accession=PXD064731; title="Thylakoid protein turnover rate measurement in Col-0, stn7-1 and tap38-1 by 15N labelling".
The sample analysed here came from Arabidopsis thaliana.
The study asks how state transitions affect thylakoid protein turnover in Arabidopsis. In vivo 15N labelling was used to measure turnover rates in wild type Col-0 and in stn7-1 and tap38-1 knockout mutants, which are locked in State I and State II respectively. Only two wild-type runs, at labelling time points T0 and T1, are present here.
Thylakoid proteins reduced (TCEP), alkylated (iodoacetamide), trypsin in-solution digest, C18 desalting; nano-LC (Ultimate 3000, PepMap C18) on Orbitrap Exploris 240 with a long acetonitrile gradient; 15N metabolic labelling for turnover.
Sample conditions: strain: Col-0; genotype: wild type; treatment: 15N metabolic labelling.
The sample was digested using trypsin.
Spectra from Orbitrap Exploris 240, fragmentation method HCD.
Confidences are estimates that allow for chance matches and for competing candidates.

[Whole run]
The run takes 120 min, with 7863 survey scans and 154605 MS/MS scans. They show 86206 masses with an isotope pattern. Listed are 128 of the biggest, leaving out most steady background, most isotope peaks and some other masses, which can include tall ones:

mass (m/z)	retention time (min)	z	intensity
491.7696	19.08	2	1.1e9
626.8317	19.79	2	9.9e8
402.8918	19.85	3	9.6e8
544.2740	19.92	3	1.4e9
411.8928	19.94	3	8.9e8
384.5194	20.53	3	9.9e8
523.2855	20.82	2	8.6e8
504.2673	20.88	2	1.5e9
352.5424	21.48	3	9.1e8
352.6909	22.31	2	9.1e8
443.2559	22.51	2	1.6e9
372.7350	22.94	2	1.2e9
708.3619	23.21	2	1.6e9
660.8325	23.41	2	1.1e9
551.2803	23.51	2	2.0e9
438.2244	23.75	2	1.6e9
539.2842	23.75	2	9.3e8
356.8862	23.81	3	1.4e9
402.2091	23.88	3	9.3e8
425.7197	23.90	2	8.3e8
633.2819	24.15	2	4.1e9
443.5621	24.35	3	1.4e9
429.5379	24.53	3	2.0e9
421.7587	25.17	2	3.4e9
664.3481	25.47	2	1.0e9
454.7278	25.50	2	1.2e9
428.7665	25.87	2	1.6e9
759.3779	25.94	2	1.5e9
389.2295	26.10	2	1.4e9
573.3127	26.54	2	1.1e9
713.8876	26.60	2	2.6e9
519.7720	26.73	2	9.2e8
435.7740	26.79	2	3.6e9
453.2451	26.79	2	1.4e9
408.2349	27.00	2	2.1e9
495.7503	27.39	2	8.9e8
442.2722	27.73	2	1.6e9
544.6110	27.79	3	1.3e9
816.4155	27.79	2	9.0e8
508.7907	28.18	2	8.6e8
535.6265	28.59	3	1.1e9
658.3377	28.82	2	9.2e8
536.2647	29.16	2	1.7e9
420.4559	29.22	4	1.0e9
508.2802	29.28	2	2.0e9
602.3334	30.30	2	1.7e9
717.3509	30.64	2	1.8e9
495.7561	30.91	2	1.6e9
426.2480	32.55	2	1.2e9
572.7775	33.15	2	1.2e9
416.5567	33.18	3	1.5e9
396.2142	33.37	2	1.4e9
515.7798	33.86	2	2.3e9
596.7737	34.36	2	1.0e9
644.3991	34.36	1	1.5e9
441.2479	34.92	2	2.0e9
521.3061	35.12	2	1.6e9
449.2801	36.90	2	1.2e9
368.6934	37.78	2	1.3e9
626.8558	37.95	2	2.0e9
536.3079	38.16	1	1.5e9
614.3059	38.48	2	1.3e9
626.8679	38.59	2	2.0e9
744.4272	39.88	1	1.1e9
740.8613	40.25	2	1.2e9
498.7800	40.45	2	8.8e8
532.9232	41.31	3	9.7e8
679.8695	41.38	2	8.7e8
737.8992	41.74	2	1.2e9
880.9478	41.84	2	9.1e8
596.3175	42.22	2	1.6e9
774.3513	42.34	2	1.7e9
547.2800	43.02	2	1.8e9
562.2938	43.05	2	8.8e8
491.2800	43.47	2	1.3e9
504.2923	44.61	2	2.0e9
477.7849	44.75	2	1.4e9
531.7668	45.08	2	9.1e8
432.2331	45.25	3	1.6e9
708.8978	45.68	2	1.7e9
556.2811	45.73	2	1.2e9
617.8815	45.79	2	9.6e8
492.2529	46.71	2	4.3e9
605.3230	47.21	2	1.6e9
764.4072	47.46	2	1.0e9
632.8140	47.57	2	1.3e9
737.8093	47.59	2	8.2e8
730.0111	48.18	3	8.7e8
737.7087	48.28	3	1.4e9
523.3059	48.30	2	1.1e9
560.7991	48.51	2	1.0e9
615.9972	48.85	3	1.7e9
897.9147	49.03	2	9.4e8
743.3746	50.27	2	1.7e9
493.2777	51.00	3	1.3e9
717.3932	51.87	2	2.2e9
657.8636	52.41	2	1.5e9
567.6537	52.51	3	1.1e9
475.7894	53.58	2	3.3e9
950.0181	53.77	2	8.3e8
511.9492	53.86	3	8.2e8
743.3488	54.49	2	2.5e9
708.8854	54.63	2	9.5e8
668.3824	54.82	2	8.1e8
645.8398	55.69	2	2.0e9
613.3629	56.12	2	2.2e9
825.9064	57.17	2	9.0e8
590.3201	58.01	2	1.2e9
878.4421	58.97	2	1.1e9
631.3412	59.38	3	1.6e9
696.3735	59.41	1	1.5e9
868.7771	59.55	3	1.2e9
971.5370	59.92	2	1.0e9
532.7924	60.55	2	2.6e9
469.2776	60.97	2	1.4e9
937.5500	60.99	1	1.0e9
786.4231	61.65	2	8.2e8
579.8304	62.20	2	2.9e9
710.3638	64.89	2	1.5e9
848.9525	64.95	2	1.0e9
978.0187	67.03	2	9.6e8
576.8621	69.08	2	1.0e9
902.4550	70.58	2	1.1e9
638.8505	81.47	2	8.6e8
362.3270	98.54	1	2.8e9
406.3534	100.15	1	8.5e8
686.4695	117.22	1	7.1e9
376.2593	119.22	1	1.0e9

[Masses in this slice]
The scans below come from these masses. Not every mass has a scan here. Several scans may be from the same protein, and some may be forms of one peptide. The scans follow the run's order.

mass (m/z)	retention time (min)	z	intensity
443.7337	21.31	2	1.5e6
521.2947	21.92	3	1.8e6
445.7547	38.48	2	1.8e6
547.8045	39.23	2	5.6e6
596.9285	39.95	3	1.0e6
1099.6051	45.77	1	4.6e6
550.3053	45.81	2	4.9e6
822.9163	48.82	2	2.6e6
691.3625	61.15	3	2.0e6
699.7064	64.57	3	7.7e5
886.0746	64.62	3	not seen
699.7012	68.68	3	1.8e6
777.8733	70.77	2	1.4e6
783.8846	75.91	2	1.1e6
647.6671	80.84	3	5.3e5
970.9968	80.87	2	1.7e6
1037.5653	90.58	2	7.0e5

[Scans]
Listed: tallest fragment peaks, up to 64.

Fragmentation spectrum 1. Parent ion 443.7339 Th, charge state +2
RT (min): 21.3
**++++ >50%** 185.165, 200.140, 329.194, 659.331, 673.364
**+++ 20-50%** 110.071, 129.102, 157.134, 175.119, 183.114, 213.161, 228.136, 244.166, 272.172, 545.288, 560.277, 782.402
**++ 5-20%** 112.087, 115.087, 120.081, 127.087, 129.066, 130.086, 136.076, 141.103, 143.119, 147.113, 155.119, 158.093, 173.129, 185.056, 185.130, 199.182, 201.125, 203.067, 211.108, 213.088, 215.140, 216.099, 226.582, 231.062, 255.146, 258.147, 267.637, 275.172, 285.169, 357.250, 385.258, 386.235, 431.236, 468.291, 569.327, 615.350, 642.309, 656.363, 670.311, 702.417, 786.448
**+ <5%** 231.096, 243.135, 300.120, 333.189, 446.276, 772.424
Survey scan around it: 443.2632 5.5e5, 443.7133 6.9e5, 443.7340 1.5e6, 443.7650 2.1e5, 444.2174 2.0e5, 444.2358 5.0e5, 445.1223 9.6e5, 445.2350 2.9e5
Fragment assignments: y1 (175.12); y2 (272.17); y3 (385.26); y4 (545.29); y5 (659.33); b2 (228.14); y1-NH3 (158.09); y2-NH3 (255.15); y5-NH3 (642.31); b2-NH3 (211.11); a2 (200.14); immonium R-NH3 (112.09)
Match: NLNC[Carbamidomethyl]LPR
How sure: confident

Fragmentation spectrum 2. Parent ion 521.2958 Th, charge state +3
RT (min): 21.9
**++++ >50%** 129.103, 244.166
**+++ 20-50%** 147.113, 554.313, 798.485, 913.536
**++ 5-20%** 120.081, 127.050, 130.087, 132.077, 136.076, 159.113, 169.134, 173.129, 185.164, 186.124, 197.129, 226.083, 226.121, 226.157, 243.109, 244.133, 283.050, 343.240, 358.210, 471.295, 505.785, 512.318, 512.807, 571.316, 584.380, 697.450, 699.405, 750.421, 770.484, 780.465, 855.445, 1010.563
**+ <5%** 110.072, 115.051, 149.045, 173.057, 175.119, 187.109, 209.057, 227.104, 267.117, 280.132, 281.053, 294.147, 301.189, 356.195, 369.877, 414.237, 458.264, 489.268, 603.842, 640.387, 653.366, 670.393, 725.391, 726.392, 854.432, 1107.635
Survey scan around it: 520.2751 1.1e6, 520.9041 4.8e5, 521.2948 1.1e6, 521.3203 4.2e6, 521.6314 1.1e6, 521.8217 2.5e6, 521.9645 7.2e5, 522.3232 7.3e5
Fragment assignments: y1 (147.11); y3 (358.21); y4 (471.30); y9 (1010.56); y9^2 (505.79); y10 (1107.64); y10^2 (554.31); y11^2 (603.84); b2 (243.11); b3 (356.20); y1-H2O (129.10); y1-NH3 (130.09); y2-NH3 (244.13); b2-NH3 (226.08); int PAKDQI (653.37)
Match: NQIVPPAKDQIPNK
How sure: probable
Probable second peptide in the scan: KDTIIGAVPK [z=2] - y2 (244.17); b4 (458.26); y6 (584.38); b7 (699.41); y9 (913.54)

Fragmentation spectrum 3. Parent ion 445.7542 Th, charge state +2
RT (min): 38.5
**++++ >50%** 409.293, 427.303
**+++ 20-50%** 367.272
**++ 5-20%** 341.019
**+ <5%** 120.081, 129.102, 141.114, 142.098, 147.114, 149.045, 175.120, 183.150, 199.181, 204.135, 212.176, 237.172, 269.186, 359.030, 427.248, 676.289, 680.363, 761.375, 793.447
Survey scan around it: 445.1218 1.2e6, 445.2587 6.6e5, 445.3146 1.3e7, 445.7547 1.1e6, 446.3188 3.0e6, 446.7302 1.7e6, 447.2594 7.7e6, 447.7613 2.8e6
Fragment assignments: y1 (147.11); y2 (204.14); y6 (680.36); y7 (793.45); y1-H2O (129.10); a2 (183.15); immonium F (120.08)
Match: PLEFSLGK
How sure: probable

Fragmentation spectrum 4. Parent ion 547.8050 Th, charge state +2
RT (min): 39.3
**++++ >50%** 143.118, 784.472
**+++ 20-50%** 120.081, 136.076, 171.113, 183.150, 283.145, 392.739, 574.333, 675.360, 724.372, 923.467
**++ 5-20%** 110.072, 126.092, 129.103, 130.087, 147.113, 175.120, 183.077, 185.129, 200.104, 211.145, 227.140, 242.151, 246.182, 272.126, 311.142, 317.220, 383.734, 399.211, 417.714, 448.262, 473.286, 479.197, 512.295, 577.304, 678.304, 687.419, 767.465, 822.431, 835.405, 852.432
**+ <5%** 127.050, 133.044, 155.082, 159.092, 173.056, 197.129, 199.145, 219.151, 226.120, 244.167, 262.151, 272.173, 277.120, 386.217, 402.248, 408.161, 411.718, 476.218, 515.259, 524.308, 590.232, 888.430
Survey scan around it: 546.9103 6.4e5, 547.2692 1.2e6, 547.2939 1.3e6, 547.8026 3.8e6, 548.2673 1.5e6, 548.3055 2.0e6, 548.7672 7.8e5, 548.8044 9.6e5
Fragment assignments: y1 (175.12); y3 (402.25); y4 (473.29); y5 (574.33); y6 (687.42); y7 (784.47); y7^2 (392.74); b2 (311.14); y7-H2O^2 (383.73); b6-H2O (675.36); a2 (283.15); immonium F (120.08); immonium Y (136.08)
Match: YFPLTAVQR
How sure: confident

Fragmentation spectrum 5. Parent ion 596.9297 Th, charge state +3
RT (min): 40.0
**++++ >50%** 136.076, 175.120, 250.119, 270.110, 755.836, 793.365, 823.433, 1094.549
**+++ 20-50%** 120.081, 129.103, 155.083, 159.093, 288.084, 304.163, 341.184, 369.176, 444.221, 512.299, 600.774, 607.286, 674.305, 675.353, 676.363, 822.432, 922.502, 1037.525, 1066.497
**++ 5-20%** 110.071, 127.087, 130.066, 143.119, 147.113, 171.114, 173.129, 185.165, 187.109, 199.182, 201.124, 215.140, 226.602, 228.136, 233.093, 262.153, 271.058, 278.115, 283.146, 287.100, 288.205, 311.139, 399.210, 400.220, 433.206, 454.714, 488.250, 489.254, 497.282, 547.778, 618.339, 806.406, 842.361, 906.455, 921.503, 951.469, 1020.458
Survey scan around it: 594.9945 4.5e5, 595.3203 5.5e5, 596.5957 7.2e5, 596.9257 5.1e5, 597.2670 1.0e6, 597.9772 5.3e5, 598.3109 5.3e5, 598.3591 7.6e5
Fragment assignments: y1 (175.12); y2 (304.16); y3 (433.21); y7^2 (454.71); y9^2 (600.77); y10^2 (674.31); y11^2 (755.84); b2 (278.12); a2 (250.12); immonium F (120.08); immonium Y (136.08)
Match: NYYFYEFGRDEER with an M+1 precursor
How sure: confident

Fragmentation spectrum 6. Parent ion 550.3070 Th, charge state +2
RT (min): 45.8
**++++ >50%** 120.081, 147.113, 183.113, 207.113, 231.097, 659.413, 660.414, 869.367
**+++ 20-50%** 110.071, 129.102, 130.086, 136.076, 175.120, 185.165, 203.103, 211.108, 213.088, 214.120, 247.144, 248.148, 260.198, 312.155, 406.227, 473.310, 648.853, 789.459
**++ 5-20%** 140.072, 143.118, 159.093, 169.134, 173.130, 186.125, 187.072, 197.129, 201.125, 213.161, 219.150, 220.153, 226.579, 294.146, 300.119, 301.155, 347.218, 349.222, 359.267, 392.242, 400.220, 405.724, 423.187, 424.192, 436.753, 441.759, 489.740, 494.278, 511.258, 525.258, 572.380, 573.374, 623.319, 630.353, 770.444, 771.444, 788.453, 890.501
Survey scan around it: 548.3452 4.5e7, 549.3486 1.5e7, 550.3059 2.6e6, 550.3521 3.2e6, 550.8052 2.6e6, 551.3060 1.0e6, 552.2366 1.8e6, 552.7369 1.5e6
Fragment assignments: y1 (147.11); y2 (260.20); y3 (359.27); y4 (473.31); y5 (572.38); y6 (659.41); y7 (788.45); b2 (211.11); b3 (312.16); y1-H2O (129.10); y1-NH3 (130.09); y7-H2O (770.44); b3-H2O (294.15); b4-H2O (423.19); a2 (183.11); int SVNV (400.22)
Match: [Gln->pyro-Glu]-QVTESVNVLK
How sure: confident

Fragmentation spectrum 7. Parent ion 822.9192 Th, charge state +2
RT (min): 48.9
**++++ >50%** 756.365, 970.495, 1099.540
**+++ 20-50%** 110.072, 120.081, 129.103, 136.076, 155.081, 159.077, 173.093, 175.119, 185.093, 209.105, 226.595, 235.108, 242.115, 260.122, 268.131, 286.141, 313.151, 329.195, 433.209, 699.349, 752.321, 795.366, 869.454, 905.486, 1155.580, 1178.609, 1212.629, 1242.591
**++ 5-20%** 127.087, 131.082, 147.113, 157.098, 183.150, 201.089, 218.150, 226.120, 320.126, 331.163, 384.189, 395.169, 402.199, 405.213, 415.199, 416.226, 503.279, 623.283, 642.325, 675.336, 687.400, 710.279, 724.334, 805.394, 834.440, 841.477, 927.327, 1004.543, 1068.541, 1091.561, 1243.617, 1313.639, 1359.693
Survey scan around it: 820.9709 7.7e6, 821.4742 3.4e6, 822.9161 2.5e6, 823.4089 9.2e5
Fragment assignments: y1 (175.12); y3 (329.20); y4 (416.23); y6 (642.33); y7 (699.35); y8 (756.37); y9 (869.45); y10 (970.50); y11 (1099.54); y12 (1212.63); y13 (1359.69); b2 (185.09); b3 (286.14); b4 (433.21); b6 (675.34); b3-H2O (268.13); b4-H2O (415.20); a2 (157.10); a4 (405.21); int GP-CO (127.09); int GP (155.08); int SPG (242.12); immonium F (120.08)
Match: PSTFLETLGGPESPGR
How sure: confident

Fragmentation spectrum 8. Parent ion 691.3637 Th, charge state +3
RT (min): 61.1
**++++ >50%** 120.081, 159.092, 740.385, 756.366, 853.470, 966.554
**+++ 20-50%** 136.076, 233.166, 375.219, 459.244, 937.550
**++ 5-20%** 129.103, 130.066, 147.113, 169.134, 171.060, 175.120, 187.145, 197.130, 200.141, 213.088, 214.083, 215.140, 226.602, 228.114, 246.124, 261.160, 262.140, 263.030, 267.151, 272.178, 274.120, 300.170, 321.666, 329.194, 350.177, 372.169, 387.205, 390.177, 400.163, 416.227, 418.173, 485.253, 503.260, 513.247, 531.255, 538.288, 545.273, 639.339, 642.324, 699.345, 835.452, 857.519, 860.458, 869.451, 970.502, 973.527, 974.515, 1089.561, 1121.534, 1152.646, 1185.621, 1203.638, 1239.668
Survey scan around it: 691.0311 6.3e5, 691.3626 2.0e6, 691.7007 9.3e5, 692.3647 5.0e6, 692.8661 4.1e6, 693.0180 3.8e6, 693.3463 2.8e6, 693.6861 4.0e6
Compared with scan 7, the neutral mass is about 427.25 Da heavier. Shared peaks include that scan's y1, y3, y4, y6, y7, y8, y9 and y10. Shifted by that mass: scan 7's b4 to 860.46 (b8 here).
Fragment assignments: y1 (175.12); y3 (329.19); y4 (416.23); y5 (545.27); y6 (642.32); y6^2 (321.67); y7 (699.35); y7^2 (350.18); y8 (756.37); y9 (869.45); y10 (970.50); b2 (200.14); b8 (860.46); b11 (1203.64); b11-H2O (1185.62); immonium F (120.08)
Match: AKIDPSTFLETLGGPESPGR
How sure: confident

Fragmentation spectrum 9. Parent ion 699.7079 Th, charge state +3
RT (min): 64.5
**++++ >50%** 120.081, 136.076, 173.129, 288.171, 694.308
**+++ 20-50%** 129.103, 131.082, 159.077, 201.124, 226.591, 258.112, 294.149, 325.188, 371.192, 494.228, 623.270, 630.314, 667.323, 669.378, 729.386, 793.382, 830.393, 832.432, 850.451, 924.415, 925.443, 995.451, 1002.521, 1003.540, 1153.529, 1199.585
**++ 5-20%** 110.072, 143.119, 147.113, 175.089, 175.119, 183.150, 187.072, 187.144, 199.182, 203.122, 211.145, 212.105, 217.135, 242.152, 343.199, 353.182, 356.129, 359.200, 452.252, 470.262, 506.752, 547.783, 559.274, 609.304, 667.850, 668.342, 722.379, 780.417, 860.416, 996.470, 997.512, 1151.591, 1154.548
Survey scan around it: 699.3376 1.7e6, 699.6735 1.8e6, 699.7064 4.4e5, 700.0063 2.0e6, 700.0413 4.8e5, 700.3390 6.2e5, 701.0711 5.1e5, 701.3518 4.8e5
Fragment assignments: y1 (175.12); y5 (609.30); y6 (722.38); y8 (850.45); y9 (997.51); y10^2 (547.78); y11 (1151.59); b6 (669.38); b7 (832.43); b9 (1002.52); y6-NH3^2 (353.18); int GAL (242.15); int GALT (343.20); immonium F (120.08); immonium Y (136.08)
Match: RIENGVYLGPFGALTFEGR with an M+1 precursor
How sure: confident

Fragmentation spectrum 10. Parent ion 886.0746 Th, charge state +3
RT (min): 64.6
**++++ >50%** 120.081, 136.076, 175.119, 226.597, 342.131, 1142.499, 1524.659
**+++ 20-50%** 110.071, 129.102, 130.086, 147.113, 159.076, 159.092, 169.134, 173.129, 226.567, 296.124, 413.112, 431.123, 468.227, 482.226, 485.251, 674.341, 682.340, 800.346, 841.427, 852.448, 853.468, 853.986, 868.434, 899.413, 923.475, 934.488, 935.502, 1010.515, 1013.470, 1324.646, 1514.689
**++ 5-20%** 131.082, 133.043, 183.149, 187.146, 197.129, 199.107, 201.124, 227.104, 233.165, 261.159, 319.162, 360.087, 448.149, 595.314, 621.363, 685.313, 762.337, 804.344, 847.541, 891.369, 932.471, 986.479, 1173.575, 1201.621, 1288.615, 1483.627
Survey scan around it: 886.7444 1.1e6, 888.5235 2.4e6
Fragment assignments: y1 (147.11); y3 (319.16); y4 (482.23); y5 (595.31); y6 (682.34); y8 (852.45); y9 (923.48); y10 (1010.52); y11 (1173.58); y12 (1288.62); y14 (1514.69); b2 (197.13); b6 (685.31); b7 (800.35); b8 (899.41); b9 (1013.47); b10 (1142.50); b13 (1483.63); y1-H2O (129.10); y1-NH3 (130.09); a2 (169.13); int PED (342.13); immonium F (120.08); immonium Y (136.08)
Match: VPPDFEDVNEPEDYSAGLSLYGDK
How sure: confident

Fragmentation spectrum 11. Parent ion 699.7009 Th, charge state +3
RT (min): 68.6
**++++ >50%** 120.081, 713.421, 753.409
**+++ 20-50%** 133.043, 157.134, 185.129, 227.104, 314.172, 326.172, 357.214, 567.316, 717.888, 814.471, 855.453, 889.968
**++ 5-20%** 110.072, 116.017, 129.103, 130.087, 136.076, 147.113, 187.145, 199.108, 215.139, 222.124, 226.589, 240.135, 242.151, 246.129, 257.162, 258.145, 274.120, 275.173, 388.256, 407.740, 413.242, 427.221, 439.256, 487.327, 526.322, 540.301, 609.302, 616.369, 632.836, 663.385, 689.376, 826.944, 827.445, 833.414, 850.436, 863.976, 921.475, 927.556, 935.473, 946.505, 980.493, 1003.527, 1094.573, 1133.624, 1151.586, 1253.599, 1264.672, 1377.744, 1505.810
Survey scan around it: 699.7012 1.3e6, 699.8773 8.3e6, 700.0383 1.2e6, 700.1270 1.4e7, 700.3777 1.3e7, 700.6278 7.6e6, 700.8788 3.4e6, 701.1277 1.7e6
Fragment assignments: y5 (609.30); y8 (850.44); y10 (1094.57); y11 (1151.59); y12 (1264.67); y12^2 (632.84); b7 (833.41); b8 (946.51); b9 (1003.53); y9-NH3 (980.49); immonium F (120.08); immonium Y (136.08)
Match: RIEN[Deamidated]GVYLGPFGALTFEGR
How sure: possible

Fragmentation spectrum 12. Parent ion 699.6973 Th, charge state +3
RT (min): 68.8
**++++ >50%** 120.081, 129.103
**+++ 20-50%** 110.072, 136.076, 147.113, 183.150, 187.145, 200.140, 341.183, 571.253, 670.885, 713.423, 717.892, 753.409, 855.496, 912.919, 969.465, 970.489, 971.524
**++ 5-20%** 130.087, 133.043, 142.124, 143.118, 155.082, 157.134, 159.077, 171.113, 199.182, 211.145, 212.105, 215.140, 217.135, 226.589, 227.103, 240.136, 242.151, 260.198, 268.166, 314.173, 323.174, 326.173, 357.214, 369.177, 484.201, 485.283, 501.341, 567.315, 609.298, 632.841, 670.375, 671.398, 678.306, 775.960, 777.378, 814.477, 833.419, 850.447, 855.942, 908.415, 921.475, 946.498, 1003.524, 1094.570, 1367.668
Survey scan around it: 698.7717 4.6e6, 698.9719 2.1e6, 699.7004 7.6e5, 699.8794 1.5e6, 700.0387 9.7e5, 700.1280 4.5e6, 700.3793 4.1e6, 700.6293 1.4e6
Fragment assignments: -
Match: not identified

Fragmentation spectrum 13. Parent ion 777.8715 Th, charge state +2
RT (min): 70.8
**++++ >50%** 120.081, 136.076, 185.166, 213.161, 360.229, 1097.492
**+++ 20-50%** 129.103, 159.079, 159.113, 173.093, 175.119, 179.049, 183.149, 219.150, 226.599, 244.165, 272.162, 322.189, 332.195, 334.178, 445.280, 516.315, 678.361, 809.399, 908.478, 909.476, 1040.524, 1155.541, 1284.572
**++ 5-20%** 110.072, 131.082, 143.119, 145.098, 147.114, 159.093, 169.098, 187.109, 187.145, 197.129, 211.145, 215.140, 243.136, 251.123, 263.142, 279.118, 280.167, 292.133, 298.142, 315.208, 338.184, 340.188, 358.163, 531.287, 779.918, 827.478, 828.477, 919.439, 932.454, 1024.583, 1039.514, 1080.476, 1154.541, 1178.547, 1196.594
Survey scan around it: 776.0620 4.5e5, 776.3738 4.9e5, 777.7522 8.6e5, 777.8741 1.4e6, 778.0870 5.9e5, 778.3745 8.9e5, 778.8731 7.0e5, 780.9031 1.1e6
Fragment assignments: y1 (175.12); y4 (531.29); y5 (678.36); y6 (809.40); y7 (908.48); y8 (1039.51); y9 (1154.54); b2 (159.08); b3 (272.16); a2 (131.08); a3 (244.17); int LED (358.16); immonium F (120.08)
Match: SALEDMVMFNLER
How sure: confident

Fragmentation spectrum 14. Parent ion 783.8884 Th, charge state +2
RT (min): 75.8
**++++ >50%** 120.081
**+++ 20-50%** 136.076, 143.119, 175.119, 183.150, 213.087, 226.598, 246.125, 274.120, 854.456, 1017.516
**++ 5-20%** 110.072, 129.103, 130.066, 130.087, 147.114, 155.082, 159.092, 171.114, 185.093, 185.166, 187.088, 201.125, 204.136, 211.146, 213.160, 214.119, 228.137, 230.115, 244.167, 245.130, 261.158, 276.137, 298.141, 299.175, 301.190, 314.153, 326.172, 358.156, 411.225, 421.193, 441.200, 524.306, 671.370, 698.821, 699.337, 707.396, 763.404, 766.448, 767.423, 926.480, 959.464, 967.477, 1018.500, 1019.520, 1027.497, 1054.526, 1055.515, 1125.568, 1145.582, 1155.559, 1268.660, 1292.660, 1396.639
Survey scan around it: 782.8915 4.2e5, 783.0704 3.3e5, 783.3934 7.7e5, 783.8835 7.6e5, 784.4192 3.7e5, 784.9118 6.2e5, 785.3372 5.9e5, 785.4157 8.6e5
Fragment assignments: y1 (175.12); y7 (707.40); y8 (854.46); y9 (1017.52); y10 (1145.58); y11 (1292.66); b2 (274.12); b3 (421.19); a2 (246.13); int GFA (276.14); immonium F (120.08); immonium Y (136.08); immonium W (159.09)
Match: SWFQYFGSGFAIR with an M+1 precursor
How sure: confident

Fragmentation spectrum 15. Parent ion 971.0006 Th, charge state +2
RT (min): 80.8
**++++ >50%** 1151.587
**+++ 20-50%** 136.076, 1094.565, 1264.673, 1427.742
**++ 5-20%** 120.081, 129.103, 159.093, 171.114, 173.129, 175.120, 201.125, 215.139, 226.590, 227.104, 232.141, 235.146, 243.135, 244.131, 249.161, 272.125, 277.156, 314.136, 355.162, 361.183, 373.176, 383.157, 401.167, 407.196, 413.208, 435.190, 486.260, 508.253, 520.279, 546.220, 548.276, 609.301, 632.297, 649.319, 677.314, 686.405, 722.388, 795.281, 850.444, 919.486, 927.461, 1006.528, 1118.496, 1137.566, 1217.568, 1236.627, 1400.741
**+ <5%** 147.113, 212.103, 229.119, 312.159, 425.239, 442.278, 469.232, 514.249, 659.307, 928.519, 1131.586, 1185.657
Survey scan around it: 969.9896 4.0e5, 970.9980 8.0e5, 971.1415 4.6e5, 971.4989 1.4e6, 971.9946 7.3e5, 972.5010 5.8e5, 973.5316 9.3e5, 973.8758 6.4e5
Fragment assignments: y1 (175.12); y2 (232.14); y3 (361.18); y4 (508.25); y5 (609.30); y6 (722.39); y8 (850.44); y10 (1094.57); y11 (1151.59); y12 (1264.67); y13 (1427.74); b2 (243.14); b5 (514.25); b6 (677.31); b6-H2O (659.31); a2 (215.14); a5 (486.26); a6 (649.32); int LG (171.11); int YL-CO (249.16); int N[Deamidated]GV (272.13); int YL (277.16); int EN[Deamidated]GV (401.17); int N[Deamidated]GVY (435.19); immonium F (120.08); immonium Y (136.08)
Match: IEN[Deamidated]GVYLGPFGALTFEGR
How sure: probable

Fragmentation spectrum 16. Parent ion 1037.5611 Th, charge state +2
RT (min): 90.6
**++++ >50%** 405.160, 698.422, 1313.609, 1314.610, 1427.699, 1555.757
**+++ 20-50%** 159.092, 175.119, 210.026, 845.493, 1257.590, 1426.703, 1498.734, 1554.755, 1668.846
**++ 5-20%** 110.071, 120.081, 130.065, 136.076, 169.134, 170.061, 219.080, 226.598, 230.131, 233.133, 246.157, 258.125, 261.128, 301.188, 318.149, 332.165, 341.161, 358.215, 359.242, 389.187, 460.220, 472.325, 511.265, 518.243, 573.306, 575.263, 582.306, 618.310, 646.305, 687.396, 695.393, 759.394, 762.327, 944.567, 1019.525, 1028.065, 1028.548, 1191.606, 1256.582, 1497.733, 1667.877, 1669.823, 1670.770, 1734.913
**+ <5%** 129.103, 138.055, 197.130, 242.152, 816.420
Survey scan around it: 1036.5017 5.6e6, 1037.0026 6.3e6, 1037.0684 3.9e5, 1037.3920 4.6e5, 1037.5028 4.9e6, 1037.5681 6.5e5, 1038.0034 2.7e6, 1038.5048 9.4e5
Fragment assignments: y1 (175.12); y5 (646.31); y7 (816.42); y10 (1191.61); y15 (1734.91); prec-H2O^2 (1028.07); prec-NH3^2 (1028.55); immonium F (120.08)
Match: KPISLETLFEVVADDLQR with an M+1 precursor
How sure: possible
Other contenders: KTYQINPANSREALLEAR (unlikely)
More than one sequence is compatible with the scan.

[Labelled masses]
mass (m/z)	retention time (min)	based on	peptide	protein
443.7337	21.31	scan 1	NLNC[Carbamidomethyl]LPR	SPS2
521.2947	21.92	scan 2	NQIVPPAKDQIPNK	FBN-LIKE
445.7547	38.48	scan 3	PLEFSLGK	FBN-LIKE
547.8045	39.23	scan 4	YFPLTAVQR	FBN-LIKE
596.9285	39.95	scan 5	NYYFYEFGRDEER with an M+1 precursor	Tagatose-6-phosphate ketose/aldose isomerase, putative (Mog1/PsbP/DUF1795-like photosystem II reaction center PsbP family protein) (A0A1P8BEU1)
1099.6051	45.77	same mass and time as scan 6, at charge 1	[Gln->pyro-Glu]-QVTESVNVLK	FBN-LIKE
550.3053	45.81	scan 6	[Gln->pyro-Glu]-QVTESVNVLK	FBN-LIKE
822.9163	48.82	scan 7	PSTFLETLGGPESPGR	FBN-LIKE
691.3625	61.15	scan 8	AKIDPSTFLETLGGPESPGR	FBN-LIKE
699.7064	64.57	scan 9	RIENGVYLGPFGALTFEGR with an M+1 precursor	FBN-LIKE
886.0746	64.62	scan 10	VPPDFEDVNEPEDYSAGLSLYGDK	Tagatose-6-phosphate ketose/aldose isomerase, putative (Mog1/PsbP/DUF1795-like photosystem II reaction center PsbP family protein) (A0A1P8BEU1)
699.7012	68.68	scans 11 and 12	RIEN[Deamidated]GVYLGPFGALTFEGR (only a guess)	FBN-LIKE, if the peptide is right
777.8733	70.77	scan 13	SALEDMVMFNLER	SPS2
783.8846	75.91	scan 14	SWFQYFGSGFAIR with an M+1 precursor	Tagatose-6-phosphate ketose/aldose isomerase, putative (Mog1/PsbP/DUF1795-like photosystem II reaction center PsbP family protein) (A0A1P8BEU1)
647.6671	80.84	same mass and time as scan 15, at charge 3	IEN[Deamidated]GVYLGPFGALTFEGR	FBN-LIKE
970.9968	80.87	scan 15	IEN[Deamidated]GVYLGPFGALTFEGR	FBN-LIKE
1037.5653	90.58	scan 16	KPISLETLFEVVADDLQR with an M+1 precursor (only a guess)	SPS2, if the peptide is right

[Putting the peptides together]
- Scans 1 and 13: 2 peptides of Solanesyl diphosphate synthase 2, chloroplastic (SPS2, Q76FS5). These scans cover residues 392-398 and 403-415 of its 417 residues. Scan 16 may belong here too.
- Scans 2, 3, 4, 6, 7, 8, 9 and 15: 8 peptides of AT1g18060/T10F20.23 (FBN-LIKE, Q9LM40). These scans cover residues 36-59, 82-101, 118-126, 133-151 and 175-182 of its 226 residues. Scan 11 may belong here too.
- Scans 5, 10 and 14: 3 peptides of Tagatose-6-phosphate ketose/aldose isomerase, putative (Mog1/PsbP/DUF1795-like photosystem II reaction center PsbP family protein) (At5g27390, A0A1P8BEU1). These scans cover residues 77-113 and 188-200 of its 272 residues.